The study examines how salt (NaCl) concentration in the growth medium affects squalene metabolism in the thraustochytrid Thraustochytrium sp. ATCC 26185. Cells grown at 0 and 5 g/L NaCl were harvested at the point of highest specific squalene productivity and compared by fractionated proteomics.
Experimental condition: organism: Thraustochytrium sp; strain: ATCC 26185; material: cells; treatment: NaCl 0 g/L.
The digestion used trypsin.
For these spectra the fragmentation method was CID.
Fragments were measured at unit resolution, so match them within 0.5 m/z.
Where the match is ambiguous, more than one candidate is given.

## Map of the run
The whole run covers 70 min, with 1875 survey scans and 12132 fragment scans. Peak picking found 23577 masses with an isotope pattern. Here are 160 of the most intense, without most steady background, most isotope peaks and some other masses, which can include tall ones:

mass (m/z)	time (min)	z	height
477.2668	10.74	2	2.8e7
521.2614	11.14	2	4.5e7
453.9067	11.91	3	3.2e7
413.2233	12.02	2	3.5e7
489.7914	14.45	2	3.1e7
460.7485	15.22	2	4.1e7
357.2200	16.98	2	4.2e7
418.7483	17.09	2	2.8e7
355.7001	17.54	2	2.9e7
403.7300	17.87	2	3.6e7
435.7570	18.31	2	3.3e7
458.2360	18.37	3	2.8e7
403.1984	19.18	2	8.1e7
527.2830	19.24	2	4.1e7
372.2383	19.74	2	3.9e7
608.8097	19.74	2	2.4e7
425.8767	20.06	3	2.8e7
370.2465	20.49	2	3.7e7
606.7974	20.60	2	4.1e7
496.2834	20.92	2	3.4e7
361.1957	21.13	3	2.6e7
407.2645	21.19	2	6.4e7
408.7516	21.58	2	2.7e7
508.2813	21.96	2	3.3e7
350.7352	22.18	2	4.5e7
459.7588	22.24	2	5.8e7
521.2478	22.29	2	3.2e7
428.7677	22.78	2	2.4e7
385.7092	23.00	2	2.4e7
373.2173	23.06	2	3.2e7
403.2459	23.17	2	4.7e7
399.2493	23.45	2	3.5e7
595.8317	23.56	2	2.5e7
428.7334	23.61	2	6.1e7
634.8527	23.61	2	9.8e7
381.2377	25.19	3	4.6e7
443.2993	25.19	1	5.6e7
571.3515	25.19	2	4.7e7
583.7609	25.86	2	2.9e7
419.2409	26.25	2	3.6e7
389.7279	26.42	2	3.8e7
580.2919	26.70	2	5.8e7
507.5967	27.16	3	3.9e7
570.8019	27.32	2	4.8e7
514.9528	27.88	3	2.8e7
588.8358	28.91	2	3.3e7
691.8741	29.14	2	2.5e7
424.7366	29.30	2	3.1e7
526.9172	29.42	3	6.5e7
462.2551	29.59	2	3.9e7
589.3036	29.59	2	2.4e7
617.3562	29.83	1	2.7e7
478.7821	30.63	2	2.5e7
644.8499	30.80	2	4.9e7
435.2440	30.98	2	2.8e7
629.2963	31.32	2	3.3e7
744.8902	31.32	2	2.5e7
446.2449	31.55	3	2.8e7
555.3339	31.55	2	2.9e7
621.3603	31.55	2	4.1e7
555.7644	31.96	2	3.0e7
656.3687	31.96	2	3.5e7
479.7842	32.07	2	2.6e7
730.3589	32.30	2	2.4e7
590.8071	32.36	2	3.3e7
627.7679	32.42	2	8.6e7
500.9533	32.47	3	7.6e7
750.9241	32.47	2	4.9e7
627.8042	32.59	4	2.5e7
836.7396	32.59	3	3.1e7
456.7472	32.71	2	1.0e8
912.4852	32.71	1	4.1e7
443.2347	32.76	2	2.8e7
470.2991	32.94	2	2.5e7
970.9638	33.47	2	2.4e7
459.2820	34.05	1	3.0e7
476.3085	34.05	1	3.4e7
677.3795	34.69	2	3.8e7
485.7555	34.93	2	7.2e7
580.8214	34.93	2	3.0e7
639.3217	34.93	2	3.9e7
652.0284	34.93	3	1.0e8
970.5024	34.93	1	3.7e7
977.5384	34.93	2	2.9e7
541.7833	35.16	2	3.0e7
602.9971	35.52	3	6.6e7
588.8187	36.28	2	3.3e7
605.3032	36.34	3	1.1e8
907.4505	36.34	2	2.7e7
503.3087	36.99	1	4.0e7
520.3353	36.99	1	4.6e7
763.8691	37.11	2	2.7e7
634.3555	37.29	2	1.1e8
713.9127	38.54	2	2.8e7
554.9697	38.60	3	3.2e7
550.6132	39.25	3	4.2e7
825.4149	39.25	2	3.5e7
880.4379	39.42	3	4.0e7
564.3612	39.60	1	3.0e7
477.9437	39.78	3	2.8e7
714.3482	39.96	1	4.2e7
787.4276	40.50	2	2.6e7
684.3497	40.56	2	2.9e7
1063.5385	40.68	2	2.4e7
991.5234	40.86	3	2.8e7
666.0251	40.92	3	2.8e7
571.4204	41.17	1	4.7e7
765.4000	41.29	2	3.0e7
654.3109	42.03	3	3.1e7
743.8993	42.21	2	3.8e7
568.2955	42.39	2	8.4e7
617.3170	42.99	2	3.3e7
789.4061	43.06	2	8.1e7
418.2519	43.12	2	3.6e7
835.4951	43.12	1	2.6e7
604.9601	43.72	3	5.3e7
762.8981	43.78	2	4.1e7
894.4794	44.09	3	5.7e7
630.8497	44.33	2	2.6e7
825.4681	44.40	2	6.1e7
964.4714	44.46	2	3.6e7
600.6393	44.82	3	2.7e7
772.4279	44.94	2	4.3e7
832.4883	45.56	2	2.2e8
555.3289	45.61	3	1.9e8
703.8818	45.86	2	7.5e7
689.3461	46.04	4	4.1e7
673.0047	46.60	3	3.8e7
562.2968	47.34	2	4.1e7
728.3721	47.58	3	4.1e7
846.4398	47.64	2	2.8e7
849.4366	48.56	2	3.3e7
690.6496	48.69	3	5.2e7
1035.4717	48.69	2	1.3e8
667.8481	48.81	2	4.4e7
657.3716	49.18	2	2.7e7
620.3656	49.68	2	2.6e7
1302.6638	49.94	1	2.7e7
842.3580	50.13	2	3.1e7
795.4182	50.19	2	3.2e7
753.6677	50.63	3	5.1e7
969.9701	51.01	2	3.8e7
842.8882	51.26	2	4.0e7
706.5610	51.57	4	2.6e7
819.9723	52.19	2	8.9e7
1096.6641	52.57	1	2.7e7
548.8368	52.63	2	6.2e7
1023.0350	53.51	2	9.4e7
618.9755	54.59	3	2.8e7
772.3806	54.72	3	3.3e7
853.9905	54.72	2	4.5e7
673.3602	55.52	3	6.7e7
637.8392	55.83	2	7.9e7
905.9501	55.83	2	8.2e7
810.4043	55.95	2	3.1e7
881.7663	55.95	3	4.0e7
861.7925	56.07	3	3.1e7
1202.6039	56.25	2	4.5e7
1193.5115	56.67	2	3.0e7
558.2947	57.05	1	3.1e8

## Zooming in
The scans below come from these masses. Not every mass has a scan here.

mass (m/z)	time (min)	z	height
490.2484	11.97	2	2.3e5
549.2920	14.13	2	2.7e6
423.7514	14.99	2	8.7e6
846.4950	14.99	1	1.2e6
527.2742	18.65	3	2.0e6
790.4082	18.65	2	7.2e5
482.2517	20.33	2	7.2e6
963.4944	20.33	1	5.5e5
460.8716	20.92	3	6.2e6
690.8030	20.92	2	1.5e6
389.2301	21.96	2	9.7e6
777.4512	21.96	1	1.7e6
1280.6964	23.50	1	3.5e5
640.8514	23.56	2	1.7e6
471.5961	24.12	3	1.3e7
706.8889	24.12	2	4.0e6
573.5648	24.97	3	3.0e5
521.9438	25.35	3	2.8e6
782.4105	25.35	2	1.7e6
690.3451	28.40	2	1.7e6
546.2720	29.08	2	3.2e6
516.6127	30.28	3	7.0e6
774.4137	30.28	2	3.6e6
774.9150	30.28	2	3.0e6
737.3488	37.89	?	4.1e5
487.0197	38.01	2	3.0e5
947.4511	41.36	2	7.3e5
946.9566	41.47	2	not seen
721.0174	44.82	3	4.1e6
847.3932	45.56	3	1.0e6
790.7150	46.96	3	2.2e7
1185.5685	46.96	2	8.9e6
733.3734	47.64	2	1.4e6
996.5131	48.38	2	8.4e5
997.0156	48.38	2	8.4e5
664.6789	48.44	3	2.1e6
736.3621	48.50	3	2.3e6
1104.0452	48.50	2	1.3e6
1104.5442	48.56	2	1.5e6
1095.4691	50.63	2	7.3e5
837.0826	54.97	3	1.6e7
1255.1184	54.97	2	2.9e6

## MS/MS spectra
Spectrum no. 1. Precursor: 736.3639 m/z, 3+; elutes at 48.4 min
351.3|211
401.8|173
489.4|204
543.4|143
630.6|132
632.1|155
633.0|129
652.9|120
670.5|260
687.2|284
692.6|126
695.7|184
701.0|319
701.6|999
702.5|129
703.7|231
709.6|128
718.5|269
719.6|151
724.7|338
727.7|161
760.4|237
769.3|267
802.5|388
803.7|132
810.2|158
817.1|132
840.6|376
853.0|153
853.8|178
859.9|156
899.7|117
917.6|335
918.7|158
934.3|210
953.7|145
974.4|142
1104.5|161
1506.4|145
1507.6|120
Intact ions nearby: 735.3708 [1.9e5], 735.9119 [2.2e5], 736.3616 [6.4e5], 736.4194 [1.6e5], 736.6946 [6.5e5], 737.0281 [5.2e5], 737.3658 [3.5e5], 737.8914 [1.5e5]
Likeliest peptide: LKELSVFGDDWDTPDGTGVR
Probability: 90%
Marked peaks: 351.3 is y7++; 401.8 is y8++; 489.4 is y5+; 543.4 is a5+ or y10-H2O++; 670.5 is b6+; 695.7 is y13++; 701.6 is y7+; 702.5 is y7+ 13C; 703.7 is b12++; 760.4 is y14-H2O++; 769.3 is y14++; 802.5 is y8+; 859.9 is b15++; 917.6 is y9+; 918.7 is y9+ 13C; 974.4 is y18-H2O++; 1104.5 is b10+

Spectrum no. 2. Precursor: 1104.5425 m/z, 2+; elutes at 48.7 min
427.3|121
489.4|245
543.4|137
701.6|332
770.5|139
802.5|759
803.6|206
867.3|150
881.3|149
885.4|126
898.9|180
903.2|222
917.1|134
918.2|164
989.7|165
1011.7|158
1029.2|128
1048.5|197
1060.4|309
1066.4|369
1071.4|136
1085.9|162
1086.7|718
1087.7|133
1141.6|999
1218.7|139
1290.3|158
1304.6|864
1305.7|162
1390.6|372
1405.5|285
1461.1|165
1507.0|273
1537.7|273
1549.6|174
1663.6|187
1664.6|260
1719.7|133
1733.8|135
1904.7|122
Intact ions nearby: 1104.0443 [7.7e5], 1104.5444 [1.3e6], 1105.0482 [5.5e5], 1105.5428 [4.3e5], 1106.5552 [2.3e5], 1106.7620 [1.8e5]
Likeliest peptide: LKELSVFGDDWDTPDGTGVR selected as M+1
Probability: 90%
Marked peaks: 489.4 is y5+; 543.4 is a5+ or y10-H2O++; 701.6 is y7+; 802.5 is y8+; 803.6 is y8+ 13C; 989.7 is b9+; 1086.7 is b10-H2O+ or y10-NH3+; 1218.7 is y11+; 1390.6 is y13+; 1405.5 is b12+; 1507.0 is b13+; 1537.7 is y14+

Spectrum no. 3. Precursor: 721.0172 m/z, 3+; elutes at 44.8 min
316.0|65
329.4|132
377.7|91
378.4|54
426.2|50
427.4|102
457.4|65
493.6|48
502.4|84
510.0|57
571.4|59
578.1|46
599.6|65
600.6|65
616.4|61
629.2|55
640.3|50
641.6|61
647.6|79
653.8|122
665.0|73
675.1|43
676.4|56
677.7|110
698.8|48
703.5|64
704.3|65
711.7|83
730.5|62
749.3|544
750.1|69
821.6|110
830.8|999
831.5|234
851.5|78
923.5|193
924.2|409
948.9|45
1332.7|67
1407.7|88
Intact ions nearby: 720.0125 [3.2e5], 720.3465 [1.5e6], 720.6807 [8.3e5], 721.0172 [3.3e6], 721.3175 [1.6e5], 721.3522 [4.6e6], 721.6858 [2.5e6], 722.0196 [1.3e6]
Likeliest peptide: DSLWYSEQLDAVPGRDPGR
Probability: 90%
Marked peaks: 329.4 is y3+ or y6++; 377.7 is y7++; 426.2 is y4-H2O+; 427.4 is y8++ or y4-NH3+; 502.4 is b4+; 616.4 is y16+++; 653.8 is y17+++; 704.3 is b12++; 749.3 is y14++; 821.6 is y15-H2O++; 830.8 is y15++; 923.5 is y16++; 1407.7 is b12+

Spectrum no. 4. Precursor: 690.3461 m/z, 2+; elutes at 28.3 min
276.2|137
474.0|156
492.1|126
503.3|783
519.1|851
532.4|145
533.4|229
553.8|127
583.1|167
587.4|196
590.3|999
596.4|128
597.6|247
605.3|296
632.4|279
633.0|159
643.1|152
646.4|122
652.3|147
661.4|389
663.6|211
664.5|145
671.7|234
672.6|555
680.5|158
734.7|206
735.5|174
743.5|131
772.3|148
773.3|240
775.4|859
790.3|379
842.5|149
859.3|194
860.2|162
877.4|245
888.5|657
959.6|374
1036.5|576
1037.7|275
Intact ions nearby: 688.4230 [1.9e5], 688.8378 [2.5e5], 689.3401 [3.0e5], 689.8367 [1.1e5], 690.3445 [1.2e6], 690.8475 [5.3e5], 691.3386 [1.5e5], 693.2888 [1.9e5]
Likeliest peptide: GLSYALNASPDGSK
Probability: 90%
Marked peaks: 492.1 is b5+; 503.3 is y5+; 587.4 is b6-H2O+; 590.3 is y6+; 605.3 is b6+ or y12++; 661.4 is y7+; 772.3 is b8-H2O+; 773.3 is b8-NH3+; 775.4 is y8+; 790.3 is b8+; 877.4 is b9+; 888.5 is y9+; 959.6 is y10+

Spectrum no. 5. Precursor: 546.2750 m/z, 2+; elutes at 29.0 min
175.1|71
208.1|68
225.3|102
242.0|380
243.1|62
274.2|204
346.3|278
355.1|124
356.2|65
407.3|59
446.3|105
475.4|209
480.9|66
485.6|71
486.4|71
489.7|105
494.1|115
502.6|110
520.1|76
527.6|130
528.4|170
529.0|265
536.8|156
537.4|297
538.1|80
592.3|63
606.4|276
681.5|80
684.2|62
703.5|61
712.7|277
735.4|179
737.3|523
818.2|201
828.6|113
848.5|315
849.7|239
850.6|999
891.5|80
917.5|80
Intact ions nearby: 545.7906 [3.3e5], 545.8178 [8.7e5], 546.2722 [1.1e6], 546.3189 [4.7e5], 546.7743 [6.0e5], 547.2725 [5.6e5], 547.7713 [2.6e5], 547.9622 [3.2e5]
Likeliest peptide: LQLMC(cam)GDVR
Probability: 99%
Marked peaks: 175.1 is y1+; 225.3 is b2-NH3+; 242.0 is b2+; 274.2 is y2+; 355.1 is b3+; 446.3 is y4+; 480.9 is y8-H2O++; 489.7 is y8++; 537.4 is parent-H2O++; 538.1 is parent-NH3++; 606.4 is y5+; 703.5 is b6+; 737.3 is y6+; 818.2 is b7+; 850.6 is y7+; 917.5 is b8+

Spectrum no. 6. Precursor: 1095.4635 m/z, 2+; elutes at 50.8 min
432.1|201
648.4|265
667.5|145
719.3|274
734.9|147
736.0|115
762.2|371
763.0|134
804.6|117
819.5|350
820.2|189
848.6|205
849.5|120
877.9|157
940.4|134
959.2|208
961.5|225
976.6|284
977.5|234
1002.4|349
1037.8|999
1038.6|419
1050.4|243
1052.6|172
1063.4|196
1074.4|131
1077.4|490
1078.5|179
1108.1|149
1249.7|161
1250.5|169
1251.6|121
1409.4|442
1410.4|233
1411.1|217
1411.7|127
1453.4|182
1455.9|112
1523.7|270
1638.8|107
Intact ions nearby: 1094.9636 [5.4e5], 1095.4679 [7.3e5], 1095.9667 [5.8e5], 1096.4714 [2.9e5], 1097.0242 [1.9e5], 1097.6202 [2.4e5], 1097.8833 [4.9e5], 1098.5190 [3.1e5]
Likeliest peptide: DASYDDIC(cam)AAMKEASEGPMK selected as M+1
Probability: 99%
Marked peaks: 432.1 is y4+; 648.4 is y6+; 719.3 is y7+; 762.2 is b7-H2O+ or y14++; 819.5 is y15++; 848.6 is y8+; 849.5 is y8+ 13C; 940.4 is b8+; 976.6 is y9+; 1002.4 is y18++; 1037.8 is y19++; 1249.7 is y12+; 1409.4 is y13+; 1410.4 is y13+ 13C; 1523.7 is b14-H2O+

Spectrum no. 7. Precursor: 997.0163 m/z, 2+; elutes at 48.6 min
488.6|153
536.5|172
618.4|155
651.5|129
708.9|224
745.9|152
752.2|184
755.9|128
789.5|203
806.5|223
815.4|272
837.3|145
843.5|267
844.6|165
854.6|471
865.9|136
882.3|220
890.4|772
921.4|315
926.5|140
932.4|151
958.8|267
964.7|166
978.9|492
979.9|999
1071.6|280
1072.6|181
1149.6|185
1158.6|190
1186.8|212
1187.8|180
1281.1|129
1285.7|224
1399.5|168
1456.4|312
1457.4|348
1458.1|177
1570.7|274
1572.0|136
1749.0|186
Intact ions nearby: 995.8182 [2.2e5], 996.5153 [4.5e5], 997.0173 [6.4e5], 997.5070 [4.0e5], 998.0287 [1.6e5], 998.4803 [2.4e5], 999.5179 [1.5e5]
Likeliest peptide: NVAHNGNVDLDEIIEIAR selected as M+1
Probability: 99%
Marked peaks: 536.5 is y9++ or b5+; 789.5 is b8-NH3+; 806.5 is b8+; 843.5 is y7+; 844.6 is y7+ 13C; 854.6 is y15++; 890.4 is y16++; 921.4 is b9+; 1071.6 is y9+; 1072.6 is y9+ 13C; 1149.6 is b11+; 1186.8 is y10+; 1187.8 is y10+ 13C; 1285.7 is y11+; 1399.5 is y12+; 1570.7 is y14+

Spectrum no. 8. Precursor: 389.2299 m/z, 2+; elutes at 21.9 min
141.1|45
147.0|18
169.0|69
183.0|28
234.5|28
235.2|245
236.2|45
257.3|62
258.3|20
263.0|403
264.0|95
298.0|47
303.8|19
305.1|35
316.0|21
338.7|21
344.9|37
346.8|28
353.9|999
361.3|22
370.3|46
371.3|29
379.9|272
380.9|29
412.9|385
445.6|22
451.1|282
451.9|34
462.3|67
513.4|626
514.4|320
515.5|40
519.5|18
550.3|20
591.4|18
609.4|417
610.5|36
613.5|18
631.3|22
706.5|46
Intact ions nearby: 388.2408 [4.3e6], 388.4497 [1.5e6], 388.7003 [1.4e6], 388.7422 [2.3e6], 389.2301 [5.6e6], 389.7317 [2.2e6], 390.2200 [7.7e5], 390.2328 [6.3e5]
Likeliest peptide: APFTLTK
Probability: 98%
Marked peaks: 141.1 is a2+; 169.0 is b2+; 353.9 is y6++; 361.3 is y3+; 379.9 is parent-H2O++; 462.3 is y4+; 591.4 is y5-H2O+; 609.4 is y5+; 610.5 is y5+ 13C; 631.3 is b6+; 706.5 is y6+

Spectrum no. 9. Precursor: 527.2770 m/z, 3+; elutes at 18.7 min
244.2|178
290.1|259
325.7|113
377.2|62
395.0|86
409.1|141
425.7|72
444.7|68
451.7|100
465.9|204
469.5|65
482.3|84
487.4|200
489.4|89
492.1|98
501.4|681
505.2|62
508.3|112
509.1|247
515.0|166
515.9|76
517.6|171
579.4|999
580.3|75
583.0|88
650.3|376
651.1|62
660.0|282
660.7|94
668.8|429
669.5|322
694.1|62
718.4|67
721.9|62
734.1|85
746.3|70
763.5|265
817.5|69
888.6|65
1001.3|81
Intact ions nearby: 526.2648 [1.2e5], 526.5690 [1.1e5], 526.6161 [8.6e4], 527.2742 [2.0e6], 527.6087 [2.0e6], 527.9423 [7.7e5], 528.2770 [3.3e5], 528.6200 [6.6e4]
Likeliest peptide: LEKEM(ox)VALAPSTM(ox)K
Probability: 99%
Marked peaks: 290.1 is y5++; 325.7 is y6++; 377.2 is y3-H2O+; 465.9 is b8++; 482.3 is y4+; 501.4 is b9++; 579.4 is y5+; 580.3 is y5+ 13C; 650.3 is y6+; 651.1 is y6+ 13C; 668.8 is y12++; 718.4 is a6+; 734.1 is y13++; 746.3 is b6+; 763.5 is y7+; 817.5 is b7+

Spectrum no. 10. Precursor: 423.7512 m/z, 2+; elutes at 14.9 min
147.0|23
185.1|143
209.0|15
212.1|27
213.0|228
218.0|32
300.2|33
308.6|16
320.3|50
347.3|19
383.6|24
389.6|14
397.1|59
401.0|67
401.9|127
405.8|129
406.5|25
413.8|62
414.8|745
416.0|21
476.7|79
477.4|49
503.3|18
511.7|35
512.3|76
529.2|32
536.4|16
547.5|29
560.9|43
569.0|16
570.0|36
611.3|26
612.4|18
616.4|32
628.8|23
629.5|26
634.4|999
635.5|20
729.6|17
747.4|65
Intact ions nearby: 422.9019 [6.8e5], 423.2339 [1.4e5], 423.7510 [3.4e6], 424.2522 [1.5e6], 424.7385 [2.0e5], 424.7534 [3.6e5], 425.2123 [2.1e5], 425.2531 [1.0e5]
Likeliest peptide: VLSSIEAK
Probability: 99%
Marked peaks: 147.0 is y1+; 185.1 is a2+; 213.0 is b2+; 218.0 is y2+; 300.2 is b3+; 347.3 is y3+; 414.8 is parent-H2O++; 529.2 is y5-H2O+; 547.5 is y5+; 611.3 is b6-H2O+; 616.4 is y6-H2O+; 629.5 is b6+; 634.4 is y6+; 635.5 is y6+ 13C; 747.4 is y7+

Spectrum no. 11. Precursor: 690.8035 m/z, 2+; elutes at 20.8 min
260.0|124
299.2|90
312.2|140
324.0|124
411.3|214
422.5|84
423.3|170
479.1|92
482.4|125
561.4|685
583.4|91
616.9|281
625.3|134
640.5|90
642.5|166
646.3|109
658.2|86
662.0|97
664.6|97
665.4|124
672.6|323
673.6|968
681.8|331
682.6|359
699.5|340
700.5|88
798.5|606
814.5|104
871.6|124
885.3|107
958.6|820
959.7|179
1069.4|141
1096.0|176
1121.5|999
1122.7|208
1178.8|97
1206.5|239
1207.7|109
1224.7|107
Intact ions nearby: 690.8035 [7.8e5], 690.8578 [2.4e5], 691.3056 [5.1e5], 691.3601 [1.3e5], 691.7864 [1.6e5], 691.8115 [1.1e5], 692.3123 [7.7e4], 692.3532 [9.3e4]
Likeliest peptide: MQYC(cam)VGC(cam)AVHR
Probability: 99%
Marked peaks: 260.0 is b2+; 312.2 is y2+; 411.3 is y3+; 423.3 is b3+; 482.4 is y4+; 561.4 is y9++; 583.4 is b4+; 625.3 is y10++ or y5-NH3+; 642.5 is y5+; 665.4 is b5-NH3+; 681.8 is parent-H2O++; 699.5 is y6+; 700.5 is y6+ 13C; 798.5 is y7+; 958.6 is y8+; 959.7 is y8+ 13C; 1069.4 is b9+; 1121.5 is y9+; 1122.7 is y9+ 13C; 1206.5 is b10+

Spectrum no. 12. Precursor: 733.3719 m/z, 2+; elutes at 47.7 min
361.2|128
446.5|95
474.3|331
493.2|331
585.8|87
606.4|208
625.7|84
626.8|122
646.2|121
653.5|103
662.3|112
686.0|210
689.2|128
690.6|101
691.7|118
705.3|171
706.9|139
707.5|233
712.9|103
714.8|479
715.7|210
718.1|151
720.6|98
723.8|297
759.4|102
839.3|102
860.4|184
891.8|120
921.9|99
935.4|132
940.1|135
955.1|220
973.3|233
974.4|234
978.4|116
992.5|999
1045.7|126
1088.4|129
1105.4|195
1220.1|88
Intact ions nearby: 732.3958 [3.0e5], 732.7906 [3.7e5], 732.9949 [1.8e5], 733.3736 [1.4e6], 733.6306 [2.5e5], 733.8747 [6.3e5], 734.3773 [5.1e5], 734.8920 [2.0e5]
Likeliest peptide: AAAFLGDLTLDC(cam)AK
Probability: 99%
Marked peaks: 361.2 is b4+; 474.3 is b5+; 493.2 is y4+; 606.4 is y5+; 626.8 is y11++; 646.2 is b7+; 662.3 is y12++; 759.4 is b8+; 860.4 is b9+; 935.4 is y8+; 973.3 is b10+; 974.4 is y9-H2O+; 992.5 is y9+; 1088.4 is b11+ or y10-NH3+; 1105.4 is y10+

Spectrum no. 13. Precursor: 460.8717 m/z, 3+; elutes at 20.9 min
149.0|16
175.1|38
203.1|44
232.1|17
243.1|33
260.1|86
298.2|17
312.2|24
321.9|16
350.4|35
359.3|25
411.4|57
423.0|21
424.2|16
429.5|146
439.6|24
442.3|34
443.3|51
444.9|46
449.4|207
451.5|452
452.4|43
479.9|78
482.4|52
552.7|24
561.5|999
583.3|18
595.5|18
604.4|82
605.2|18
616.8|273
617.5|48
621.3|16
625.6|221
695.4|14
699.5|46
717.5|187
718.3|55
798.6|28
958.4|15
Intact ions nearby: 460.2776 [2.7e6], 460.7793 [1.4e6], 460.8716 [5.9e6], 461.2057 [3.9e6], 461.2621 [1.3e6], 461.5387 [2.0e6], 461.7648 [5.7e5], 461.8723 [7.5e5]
Same neutral mass as scan 11, at another charge and at about the same time. Shared peaks include that scan's b2+, b4+, y2+, y3+, y4+, y6+, y7+ and y9++.
Likeliest peptide: MQYC(cam)VGC(cam)AVHR
Probability: 99%
Marked peaks: 175.1 is y1+; 243.1 is b2-NH3+; 260.1 is b2+; 312.2 is y2+; 350.4 is y6++; 411.4 is y3+; 479.9 is y8++; 482.4 is y4+; 561.5 is y9++; 583.3 is b4+; 625.6 is y10++; 699.5 is y6+; 798.6 is y7+

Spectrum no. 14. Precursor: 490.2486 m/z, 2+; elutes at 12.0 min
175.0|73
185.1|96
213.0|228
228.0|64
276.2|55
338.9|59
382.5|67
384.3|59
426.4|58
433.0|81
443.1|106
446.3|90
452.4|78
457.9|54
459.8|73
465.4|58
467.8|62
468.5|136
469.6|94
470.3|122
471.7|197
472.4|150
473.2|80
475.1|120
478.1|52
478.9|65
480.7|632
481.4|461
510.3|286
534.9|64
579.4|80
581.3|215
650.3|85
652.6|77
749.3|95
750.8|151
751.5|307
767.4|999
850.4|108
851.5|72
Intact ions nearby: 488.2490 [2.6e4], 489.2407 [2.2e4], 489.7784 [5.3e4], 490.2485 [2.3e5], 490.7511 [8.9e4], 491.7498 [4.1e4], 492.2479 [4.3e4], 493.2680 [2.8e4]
Likeliest peptide: LVDAASM(ox)TR
Probability: 99%
Marked peaks: 185.1 is a2+; 276.2 is y2+; 384.3 is y7++; 452.4 is b5-H2O+; 470.3 is b5+; 481.4 is parent-H2O++; 510.3 is y4+; 581.3 is y5+; 749.3 is y7-H2O+; 767.4 is y7+

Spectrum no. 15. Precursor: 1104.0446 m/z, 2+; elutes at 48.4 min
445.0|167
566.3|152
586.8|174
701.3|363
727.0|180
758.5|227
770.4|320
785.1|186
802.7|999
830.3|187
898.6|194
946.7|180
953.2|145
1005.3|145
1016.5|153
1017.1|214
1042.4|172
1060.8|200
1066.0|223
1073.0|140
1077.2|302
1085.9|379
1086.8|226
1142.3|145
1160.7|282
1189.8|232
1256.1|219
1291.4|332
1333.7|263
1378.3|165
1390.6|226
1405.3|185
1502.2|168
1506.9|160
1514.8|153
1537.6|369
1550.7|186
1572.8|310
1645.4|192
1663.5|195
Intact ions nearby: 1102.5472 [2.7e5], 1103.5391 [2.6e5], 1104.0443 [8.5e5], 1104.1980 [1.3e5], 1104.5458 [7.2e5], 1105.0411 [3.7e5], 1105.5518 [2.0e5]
Likeliest peptide: LKELSVFGDDWDTPDGTGVR
Probability: 90%
Marked peaks: 701.3 is y7+; 802.7 is b14++ or y8+; 1017.1 is b19++; 1333.7 is y12+; 1390.6 is y13+; 1506.9 is b13+; 1537.6 is y14+

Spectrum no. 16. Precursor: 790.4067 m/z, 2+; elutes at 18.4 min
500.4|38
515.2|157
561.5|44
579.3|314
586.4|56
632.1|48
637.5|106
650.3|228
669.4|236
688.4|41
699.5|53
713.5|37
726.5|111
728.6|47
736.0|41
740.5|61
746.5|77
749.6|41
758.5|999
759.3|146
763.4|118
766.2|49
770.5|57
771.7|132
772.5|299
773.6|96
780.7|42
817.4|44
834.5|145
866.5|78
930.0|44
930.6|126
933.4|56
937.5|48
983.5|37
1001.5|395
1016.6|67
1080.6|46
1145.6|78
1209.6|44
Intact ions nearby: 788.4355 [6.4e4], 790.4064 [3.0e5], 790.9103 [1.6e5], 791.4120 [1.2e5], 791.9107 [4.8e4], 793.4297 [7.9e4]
Same neutral mass as scan 9, in a different charge state and at about the same time. The peaks in common include scan 9's y5+, y6+ and y7+.
Likeliest peptide: LEKEM(ox)VALAPSTM(ox)K
Probability: 99%
Marked peaks: 500.4 is b4+; 579.3 is y5+; 650.3 is y6+; 669.4 is y12++; 763.4 is y7+; 834.5 is y8+; 930.6 is b8+; 933.4 is y9+; 983.5 is b9-H2O+; 1001.5 is b9+; 1209.6 is y11+

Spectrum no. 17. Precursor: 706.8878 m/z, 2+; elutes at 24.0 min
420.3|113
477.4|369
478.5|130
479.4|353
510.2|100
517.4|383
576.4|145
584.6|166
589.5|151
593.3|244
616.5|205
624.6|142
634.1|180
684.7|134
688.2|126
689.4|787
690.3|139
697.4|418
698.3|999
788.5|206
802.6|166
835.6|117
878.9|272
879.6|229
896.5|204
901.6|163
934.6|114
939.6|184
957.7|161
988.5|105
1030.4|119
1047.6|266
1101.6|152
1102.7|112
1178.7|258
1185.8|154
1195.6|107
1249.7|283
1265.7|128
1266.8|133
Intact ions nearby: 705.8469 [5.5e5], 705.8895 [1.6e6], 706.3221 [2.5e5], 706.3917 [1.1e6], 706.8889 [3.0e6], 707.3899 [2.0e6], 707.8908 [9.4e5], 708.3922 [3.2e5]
Likeliest peptide: GSVHEIVLVGGSTR selected as M+2
Probability: 99%
Marked peaks: 420.3 is y4+; 477.4 is y5+; 478.5 is y5+ 13C; 510.2 is b5+; 576.4 is y6+; 584.6 is y11++; 634.1 is y12++; 689.4 is y7+; 690.3 is y7+ 13C; 788.5 is y8+; 835.6 is b8+; 901.6 is y9+; 934.6 is b9+; 1249.7 is y12-NH3+; 1266.8 is y12+

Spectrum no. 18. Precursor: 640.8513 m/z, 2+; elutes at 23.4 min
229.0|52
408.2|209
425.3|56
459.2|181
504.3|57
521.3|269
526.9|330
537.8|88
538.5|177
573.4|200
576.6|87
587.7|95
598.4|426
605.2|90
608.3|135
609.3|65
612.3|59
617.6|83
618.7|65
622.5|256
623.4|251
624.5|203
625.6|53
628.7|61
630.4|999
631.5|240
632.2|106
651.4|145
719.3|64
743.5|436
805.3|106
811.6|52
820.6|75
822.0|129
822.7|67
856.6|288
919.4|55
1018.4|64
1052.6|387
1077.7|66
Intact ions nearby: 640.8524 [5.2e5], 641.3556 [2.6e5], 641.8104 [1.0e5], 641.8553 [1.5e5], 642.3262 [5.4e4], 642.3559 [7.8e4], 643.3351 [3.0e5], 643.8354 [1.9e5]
Likeliest peptide: NNPVLIGNPGTGK
Probability: 99%
Marked peaks: 229.0 is b2+; 408.2 is b4-NH3+; 425.3 is b4+; 459.2 is y5+; 521.3 is b5-NH3+; 526.9 is y11++; 538.5 is b5+; 573.4 is y6+; 612.3 is y7-H2O+; 630.4 is y7+; 631.5 is y7+ 13C; 632.2 is parent-H2O++; 651.4 is b6+; 743.5 is y8+; 822.7 is b8+; 856.6 is y9+; 919.4 is b9+; 1052.6 is y11+; 1077.7 is b11+

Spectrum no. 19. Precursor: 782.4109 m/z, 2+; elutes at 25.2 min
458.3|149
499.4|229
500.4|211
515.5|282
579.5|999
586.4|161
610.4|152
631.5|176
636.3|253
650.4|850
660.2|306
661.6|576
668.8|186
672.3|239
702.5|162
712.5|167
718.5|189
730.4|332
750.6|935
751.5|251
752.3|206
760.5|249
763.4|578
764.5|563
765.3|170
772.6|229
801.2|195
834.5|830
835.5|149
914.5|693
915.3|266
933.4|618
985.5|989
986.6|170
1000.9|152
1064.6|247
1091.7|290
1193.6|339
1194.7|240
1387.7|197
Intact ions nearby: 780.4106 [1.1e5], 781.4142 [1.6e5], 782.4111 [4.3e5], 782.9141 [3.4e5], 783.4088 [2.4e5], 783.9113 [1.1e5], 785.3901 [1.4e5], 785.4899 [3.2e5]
Relative to scan 16, the neutral mass is about 15.99 Da lighter. Recurring here: scan 16's y5+, y6+, y7+, y8+ and y9+. Moved by the same mass, divided by the ion's charge: that scan's b8+ to 914.5, b9+ to 985.5, y11+ to 1193.6, y12++ to 661.6.
Likeliest peptide: LEKEMVALAPSTM(ox)K
Probability: 99%
Marked peaks: 579.5 is y5+; 631.5 is b5+; 650.4 is y6+; 661.6 is y12++; 712.5 is b6-H2O+; 730.4 is b6+; 763.4 is y7+; 834.5 is y8+; 835.5 is y8+ 13C; 914.5 is b8+; 915.3 is b8+ 13C; 933.4 is y9+; 985.5 is b9+; 986.6 is b9+ 13C; 1064.6 is y10+; 1193.6 is y11+; 1194.7 is y11+ 13C

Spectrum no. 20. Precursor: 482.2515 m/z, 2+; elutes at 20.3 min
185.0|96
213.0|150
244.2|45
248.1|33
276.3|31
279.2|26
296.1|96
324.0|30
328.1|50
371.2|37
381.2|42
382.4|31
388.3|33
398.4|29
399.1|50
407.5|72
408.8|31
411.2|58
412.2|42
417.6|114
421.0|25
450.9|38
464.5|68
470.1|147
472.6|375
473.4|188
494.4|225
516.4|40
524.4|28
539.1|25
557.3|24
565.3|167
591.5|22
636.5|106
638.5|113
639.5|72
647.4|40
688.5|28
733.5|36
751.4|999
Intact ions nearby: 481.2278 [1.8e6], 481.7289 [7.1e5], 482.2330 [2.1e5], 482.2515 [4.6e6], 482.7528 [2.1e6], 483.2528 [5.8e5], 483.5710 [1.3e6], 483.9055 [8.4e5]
Compared with scan 14, the neutral mass is about 15.99 Da lighter. Shared peaks include that scan's b5+ and y2+. Shifted by that mass: scan 14's y4+ to 494.4, y5+ to 565.3, y7+ to 751.4.
Likeliest peptide: LVDAASMTR
Probability: 99%
Marked peaks: 185.0 is a2+; 213.0 is b2+; 276.3 is y2+; 328.1 is b3+; 381.2 is b4-H2O+; 399.1 is b4+; 407.5 is y3+; 470.1 is b5+; 473.4 is parent-H2O++; 494.4 is y4+; 557.3 is b6+; 565.3 is y5+; 636.5 is y6+; 688.5 is b7+; 733.5 is y7-H2O+; 751.4 is y7+

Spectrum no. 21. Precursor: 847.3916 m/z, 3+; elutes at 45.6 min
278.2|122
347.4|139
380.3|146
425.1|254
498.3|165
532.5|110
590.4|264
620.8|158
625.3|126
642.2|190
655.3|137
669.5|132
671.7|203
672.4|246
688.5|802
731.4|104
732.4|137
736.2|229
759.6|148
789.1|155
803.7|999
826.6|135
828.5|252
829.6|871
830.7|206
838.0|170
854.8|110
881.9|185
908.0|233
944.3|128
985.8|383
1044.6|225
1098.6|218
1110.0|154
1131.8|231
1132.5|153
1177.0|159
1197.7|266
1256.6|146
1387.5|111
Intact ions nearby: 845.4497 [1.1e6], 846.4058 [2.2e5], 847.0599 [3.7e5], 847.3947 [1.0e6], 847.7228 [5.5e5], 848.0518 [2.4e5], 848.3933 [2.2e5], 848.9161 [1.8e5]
Likeliest peptide: DRADPALDMLVPEDPNHPYDMK selected as M+1
Probability: 30%
Runners-up: DRADPALDMLVPEDPN(deam)HPYDMK (confidence 20%)
Marked peaks (top candidate): 278.2 is y2+; 590.4 is b11-H2O++; 671.7 is y11++; 944.3 is b17++; 985.8 is b9+; 1098.6 is b10+; 1131.8 is b20++; 1197.7 is b11+

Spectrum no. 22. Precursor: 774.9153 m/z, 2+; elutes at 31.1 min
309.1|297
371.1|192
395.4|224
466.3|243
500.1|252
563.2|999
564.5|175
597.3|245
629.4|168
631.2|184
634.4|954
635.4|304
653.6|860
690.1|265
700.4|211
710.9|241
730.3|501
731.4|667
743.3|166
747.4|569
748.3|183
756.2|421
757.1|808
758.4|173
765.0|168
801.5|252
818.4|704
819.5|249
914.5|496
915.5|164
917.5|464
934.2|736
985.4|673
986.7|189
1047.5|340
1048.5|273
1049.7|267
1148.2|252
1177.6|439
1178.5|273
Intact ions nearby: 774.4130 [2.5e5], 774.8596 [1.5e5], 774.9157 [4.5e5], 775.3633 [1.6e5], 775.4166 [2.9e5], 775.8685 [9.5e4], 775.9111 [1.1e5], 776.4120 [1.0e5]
Likeliest peptide: LEKEMVALAPSTMK selected as M+1
Probability: 99%
Marked peaks: 371.1 is b3+; 466.3 is y4+; 500.1 is b4+; 563.2 is y5+; 631.2 is b5+; 634.4 is y6+; 635.4 is y6+ 13C; 653.6 is y12++; 730.3 is b6+; 747.4 is y7+; 748.3 is y7+ 13C; 801.5 is b7+; 818.4 is y8+; 819.5 is y8+ 13C; 914.5 is b8+; 915.5 is b8+ 13C; 917.5 is y9+; 985.4 is b9+; 1048.5 is y10+; 1177.6 is y11+; 1178.5 is y11+ 13C

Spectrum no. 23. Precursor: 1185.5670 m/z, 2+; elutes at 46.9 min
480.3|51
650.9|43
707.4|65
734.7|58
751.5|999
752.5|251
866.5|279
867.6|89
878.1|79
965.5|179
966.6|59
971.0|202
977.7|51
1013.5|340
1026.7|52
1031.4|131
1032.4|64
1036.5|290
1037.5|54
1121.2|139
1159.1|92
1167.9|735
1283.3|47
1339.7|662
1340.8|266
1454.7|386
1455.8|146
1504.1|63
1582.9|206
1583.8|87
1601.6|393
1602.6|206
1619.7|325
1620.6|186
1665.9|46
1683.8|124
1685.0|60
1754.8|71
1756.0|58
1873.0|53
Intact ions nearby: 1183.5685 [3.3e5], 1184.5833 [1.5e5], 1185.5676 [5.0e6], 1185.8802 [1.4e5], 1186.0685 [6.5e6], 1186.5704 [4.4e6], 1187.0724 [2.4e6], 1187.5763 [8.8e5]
Likeliest peptide: EGNEGEATKDGVFAVDTGIFTGR
Probability: 99%
Marked peaks: 480.3 is y4+; 751.5 is y7+; 752.5 is y7+ 13C; 866.5 is y8+; 867.6 is y8+ 13C; 878.1 is y17++; 965.5 is y9+; 966.6 is y9+ 13C; 971.0 is y19++; 1013.5 is b10-H2O+; 1026.7 is y20-H2O++; 1031.4 is b10+; 1032.4 is b10+ 13C; 1036.5 is y10+; 1037.5 is y10+ 13C; 1121.2 is y22++; 1339.7 is y13+; 1340.8 is y13+ 13C; 1454.7 is y14+; 1455.8 is y14+ 13C; 1582.9 is y15+; 1583.8 is y15+ 13C; 1619.7 is b16+; 1620.6 is b16+ 13C; 1665.9 is y16-H2O+; 1683.8 is y16+; 1754.8 is y17+; 1756.0 is y17+ 13C; 1873.0 is b19-H2O+

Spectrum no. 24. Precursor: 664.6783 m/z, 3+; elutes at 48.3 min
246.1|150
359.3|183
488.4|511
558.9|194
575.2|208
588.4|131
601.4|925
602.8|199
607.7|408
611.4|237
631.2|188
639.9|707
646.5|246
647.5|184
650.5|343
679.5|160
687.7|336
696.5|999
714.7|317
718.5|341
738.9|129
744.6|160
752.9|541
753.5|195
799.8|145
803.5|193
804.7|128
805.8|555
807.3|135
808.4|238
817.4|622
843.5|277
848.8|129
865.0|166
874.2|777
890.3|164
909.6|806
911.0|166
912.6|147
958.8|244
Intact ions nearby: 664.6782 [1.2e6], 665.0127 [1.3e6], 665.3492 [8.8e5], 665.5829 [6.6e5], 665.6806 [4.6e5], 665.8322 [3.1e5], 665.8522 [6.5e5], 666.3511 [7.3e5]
Likeliest peptide: NVAHNGNVDLDEIIEIAR
Probability: 99%
Marked peaks: 246.1 is y2+; 359.3 is y3+; 488.4 is y4+; 575.2 is b11++ or b6-H2O+; 601.4 is y5+; 639.9 is b12++; 679.5 is a7+; 696.5 is b13++; 714.7 is y6+; 752.9 is b14++; 817.4 is b15++; 843.5 is y7+; 865.0 is b16-H2O++; 874.2 is b16++; 890.3 is y16++; 909.6 is b17++; 958.8 is y8+

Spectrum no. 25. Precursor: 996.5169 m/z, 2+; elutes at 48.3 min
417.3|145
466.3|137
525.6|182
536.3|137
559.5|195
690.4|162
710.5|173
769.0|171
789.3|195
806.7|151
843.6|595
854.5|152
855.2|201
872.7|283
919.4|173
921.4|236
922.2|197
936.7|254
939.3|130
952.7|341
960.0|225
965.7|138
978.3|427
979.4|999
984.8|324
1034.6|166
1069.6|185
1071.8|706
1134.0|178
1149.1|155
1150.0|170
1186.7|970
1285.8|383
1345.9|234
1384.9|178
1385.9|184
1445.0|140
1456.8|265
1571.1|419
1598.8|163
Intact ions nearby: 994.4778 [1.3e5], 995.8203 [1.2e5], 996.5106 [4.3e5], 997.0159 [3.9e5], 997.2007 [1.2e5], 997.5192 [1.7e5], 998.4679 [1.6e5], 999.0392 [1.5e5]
Likeliest peptide: NVAHNGNVDLDEIIEIAR
Probability: 99%
Marked peaks: 536.3 is b5+; 690.4 is b7-NH3+; 789.3 is b8-NH3+; 806.7 is b8+; 843.6 is y7+; 854.5 is y15++; 921.4 is b9+; 1034.6 is b10+; 1071.8 is y9+; 1186.7 is y10+; 1285.8 is y11+; 1456.8 is y13+; 1571.1 is y14+

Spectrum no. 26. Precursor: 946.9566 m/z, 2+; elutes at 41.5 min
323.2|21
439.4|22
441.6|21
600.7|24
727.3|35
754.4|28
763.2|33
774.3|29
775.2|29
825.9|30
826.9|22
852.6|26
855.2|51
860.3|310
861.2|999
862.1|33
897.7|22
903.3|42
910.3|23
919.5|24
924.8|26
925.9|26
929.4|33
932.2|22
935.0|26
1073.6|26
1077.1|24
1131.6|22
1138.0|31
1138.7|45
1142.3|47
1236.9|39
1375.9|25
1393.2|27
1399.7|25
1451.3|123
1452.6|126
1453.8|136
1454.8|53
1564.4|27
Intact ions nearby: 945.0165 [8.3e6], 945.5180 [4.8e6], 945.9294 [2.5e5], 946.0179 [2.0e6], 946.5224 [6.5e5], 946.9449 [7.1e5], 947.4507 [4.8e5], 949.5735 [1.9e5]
Likeliest peptide: KAELSGAYAFYC(cam)EDLR
Probability: 40%
Marked peaks: 855.2 is y6+; 860.3 is b15++; 1451.3 is y12+; 1564.4 is y13+

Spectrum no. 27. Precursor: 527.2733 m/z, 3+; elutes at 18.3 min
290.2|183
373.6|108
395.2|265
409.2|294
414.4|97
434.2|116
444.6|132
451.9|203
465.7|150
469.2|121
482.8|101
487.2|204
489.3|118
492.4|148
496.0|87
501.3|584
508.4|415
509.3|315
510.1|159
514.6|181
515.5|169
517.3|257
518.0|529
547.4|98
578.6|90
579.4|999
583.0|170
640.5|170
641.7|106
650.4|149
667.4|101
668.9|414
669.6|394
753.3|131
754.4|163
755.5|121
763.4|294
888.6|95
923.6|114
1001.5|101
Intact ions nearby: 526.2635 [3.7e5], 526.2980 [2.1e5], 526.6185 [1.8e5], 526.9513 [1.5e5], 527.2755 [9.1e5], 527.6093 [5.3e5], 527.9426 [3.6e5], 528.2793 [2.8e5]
Same neutral mass as scan 16, in a different charge state and at about the same time. Shared peaks include that scan's b9+, y5+, y6+, y7+ and y12++.
Likeliest peptide: LEKEM(ox)VALAPSTM(ox)K
Probability: 90%
Marked peaks: 290.2 is y5++; 395.2 is y3+; 465.7 is b8++; 492.4 is b9-H2O++; 501.3 is b9++; 579.4 is y5+; 650.4 is y6+; 669.6 is y12++; 763.4 is y7+; 1001.5 is b9+

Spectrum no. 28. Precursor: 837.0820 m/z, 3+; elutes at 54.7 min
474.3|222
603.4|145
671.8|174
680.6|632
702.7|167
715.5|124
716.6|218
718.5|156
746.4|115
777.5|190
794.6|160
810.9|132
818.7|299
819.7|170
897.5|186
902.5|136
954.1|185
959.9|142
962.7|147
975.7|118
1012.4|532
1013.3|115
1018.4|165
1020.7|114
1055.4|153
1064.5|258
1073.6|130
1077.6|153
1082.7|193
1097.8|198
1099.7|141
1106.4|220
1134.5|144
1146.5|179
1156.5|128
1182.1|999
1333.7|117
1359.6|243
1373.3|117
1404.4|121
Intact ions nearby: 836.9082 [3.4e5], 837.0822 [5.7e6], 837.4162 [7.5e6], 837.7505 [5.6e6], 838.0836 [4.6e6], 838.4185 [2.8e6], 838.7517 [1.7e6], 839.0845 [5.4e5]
Likeliest peptide: VVVSTYQAASGAGAAAMEELEQQAK
Probability: 90%
Marked peaks: 474.3 is y4+; 603.4 is y5+; 716.6 is y6+; 777.5 is b7+; 897.5 is b19++; 902.5 is b9-NH3+; 954.1 is b20++; 1012.4 is y20++; 1018.4 is b21++; 1073.6 is b22-H2O++; 1082.7 is b22++; 1097.8 is y22-H2O++; 1106.4 is y22++; 1134.5 is b12+; 1146.5 is b23++; 1156.5 is y23++; 1182.1 is b24++; 1333.7 is b15+

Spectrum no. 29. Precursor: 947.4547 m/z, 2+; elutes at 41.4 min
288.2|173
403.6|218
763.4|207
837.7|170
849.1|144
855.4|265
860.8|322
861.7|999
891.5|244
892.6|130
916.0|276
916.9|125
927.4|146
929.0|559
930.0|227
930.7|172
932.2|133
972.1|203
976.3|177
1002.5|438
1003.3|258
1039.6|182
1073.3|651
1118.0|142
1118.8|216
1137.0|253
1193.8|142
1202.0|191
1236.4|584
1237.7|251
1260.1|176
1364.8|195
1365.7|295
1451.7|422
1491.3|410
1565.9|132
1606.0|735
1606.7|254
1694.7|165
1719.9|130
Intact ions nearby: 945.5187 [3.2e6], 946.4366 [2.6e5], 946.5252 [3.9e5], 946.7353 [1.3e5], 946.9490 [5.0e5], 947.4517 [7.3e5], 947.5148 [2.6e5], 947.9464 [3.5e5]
Likeliest peptide: KAELSGAYAFYC(cam)EDLR selected as M+1
Probability: 99%
Marked peaks: 288.2 is y2+; 403.6 is y3+; 855.4 is y6+; 891.5 is b9+; 892.6 is b9+ 13C; 1002.5 is y7+; 1003.3 is y7+ 13C; 1073.3 is y8+; 1236.4 is y9+; 1364.8 is y11+; 1451.7 is y12+; 1606.0 is b14+

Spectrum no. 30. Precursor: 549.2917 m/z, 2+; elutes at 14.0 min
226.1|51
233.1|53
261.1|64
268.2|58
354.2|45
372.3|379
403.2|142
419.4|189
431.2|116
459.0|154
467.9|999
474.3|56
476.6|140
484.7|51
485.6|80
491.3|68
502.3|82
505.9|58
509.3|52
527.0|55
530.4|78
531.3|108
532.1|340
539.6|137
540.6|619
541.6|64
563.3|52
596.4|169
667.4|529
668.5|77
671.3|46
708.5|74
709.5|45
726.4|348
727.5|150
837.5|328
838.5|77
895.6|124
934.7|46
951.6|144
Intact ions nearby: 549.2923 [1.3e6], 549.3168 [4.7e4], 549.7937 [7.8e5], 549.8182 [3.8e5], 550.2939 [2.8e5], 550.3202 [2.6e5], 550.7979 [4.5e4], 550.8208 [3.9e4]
Likeliest peptide: YPGLASHPQK
Probability: 99%
Marked peaks: 233.1 is a2+; 261.1 is b2+; 354.2 is y3-H2O+; 372.3 is y3+; 403.2 is a4+ or b8-H2O++; 419.4 is y8++; 431.2 is b4+; 459.0 is y9-H2O++; 467.9 is y9++; 474.3 is a5+; 491.3 is y4-H2O+; 502.3 is b5+; 509.3 is y4+; 540.6 is parent-H2O++; 596.4 is y5+; 667.4 is y6+; 668.5 is y6+ 13C; 708.5 is b7-H2O+; 726.4 is b7+; 727.5 is b7+ 13C; 837.5 is y8+; 838.5 is y8+ 13C; 951.6 is b9+

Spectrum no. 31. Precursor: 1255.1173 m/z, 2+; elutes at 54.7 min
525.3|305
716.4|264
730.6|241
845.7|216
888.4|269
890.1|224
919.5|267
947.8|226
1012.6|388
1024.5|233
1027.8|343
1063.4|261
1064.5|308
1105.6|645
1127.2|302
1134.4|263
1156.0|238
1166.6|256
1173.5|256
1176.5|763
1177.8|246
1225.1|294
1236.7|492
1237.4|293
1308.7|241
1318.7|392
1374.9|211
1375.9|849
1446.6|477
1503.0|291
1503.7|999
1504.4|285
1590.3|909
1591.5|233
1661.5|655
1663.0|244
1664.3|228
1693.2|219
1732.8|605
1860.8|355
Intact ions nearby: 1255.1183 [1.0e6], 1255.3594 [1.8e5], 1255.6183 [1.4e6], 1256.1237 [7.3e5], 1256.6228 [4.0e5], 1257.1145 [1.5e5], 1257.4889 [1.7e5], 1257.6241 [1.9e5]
The same neutral mass as scan 28, at another charge and at about the same time. The peaks in common include that scan's b12+, y6+ and y20++.
Likeliest peptide: VVVSTYQAASGAGAAAMEELEQQAK
Probability: 99%
Marked peaks: 716.4 is y6+; 845.7 is y7+; 919.5 is b9+; 1012.6 is y20++; 1063.4 is b11+ or y21++; 1105.6 is y9+; 1134.4 is b12+; 1156.0 is y23++; 1173.5 is b13-H2O+; 1176.5 is y10+; 1318.7 is y12+; 1375.9 is y13+; 1446.6 is y14+; 1503.7 is y15+; 1661.5 is y17+; 1732.8 is y18+; 1860.8 is y19+

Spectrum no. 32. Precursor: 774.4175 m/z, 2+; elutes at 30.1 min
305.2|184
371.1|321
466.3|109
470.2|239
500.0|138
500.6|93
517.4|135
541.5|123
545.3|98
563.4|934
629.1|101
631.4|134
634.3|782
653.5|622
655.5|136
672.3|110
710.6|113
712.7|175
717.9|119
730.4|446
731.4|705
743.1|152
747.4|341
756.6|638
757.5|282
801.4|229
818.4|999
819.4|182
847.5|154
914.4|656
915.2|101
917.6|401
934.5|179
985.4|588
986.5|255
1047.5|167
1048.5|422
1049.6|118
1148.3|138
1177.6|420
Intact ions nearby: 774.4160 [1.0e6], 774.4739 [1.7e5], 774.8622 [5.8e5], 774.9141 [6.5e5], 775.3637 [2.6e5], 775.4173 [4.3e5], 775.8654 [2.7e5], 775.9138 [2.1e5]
Relative to scan 19, the neutral mass is about 15.99 Da lighter. Shared peaks include that scan's b5+, b6+, b8+ and b9+. Moved by the same mass: scan 19's y5+ to 563.4, y6+ to 634.3, y7+ to 747.4, y8+ to 818.4, y9+ to 917.6.
Likeliest peptide: LEKEMVALAPSTMK
Probability: 99%
Marked peaks: 371.1 is b3+; 466.3 is y4+; 545.3 is y5-H2O+; 563.4 is y5+; 631.4 is b5+; 634.3 is y6+; 653.5 is y12++; 717.9 is y13++; 730.4 is b6+; 747.4 is y7+; 801.4 is b7+; 818.4 is y8+; 819.4 is y8+ 13C; 914.4 is b8+; 917.6 is y9+; 985.4 is b9+; 986.5 is b9+ 13C; 1048.5 is y10+; 1049.6 is y10+ 13C; 1177.6 is y11+

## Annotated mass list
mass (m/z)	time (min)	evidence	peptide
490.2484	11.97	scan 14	LVDAASM(ox)TR
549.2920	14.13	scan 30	YPGLASHPQK
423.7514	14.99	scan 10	VLSSIEAK
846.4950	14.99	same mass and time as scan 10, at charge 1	VLSSIEAK
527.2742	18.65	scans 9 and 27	LEKEM(ox)VALAPSTM(ox)K
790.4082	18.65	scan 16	LEKEM(ox)VALAPSTM(ox)K
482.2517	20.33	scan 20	LVDAASMTR
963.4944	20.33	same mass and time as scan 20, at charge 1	LVDAASMTR
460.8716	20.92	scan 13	MQYC(cam)VGC(cam)AVHR
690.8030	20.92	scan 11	MQYC(cam)VGC(cam)AVHR
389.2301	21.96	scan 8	APFTLTK
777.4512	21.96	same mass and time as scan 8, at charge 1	APFTLTK
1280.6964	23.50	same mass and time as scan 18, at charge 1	NNPVLIGNPGTGK
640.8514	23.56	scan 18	NNPVLIGNPGTGK
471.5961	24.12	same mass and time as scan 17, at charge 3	GSVHEIVLVGGSTR selected as M+2
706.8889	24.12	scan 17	GSVHEIVLVGGSTR selected as M+2
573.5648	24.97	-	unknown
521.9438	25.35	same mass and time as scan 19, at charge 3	LEKEMVALAPSTM(ox)K
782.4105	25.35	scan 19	LEKEMVALAPSTM(ox)K
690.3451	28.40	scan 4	GLSYALNASPDGSK
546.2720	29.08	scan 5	LQLMC(cam)GDVR
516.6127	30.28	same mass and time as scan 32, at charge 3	LEKEMVALAPSTMK
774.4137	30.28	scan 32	LEKEMVALAPSTMK
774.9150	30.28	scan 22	LEKEMVALAPSTMK selected as M+1
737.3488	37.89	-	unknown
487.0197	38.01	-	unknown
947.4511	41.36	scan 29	KAELSGAYAFYC(cam)EDLR selected as M+1
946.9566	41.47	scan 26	KAELSGAYAFYC(cam)EDLR (only a guess)
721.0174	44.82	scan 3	DSLWYSEQLDAVPGRDPGR
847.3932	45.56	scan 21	DRADPALDMLVPEDPNHPYDMK selected as M+1 (only a guess)
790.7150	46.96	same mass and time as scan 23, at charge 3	EGNEGEATKDGVFAVDTGIFTGR
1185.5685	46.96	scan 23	EGNEGEATKDGVFAVDTGIFTGR
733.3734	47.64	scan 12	AAAFLGDLTLDC(cam)AK
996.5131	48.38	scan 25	NVAHNGNVDLDEIIEIAR
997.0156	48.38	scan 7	NVAHNGNVDLDEIIEIAR selected as M+1
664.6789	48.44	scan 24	NVAHNGNVDLDEIIEIAR
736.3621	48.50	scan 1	LKELSVFGDDWDTPDGTGVR
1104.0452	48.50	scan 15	LKELSVFGDDWDTPDGTGVR
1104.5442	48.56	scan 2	LKELSVFGDDWDTPDGTGVR selected as M+1
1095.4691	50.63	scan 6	DASYDDIC(cam)AAMKEASEGPMK selected as M+1
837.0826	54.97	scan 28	VVVSTYQAASGAGAAAMEELEQQAK
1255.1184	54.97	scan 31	VVVSTYQAASGAGAAAMEELEQQAK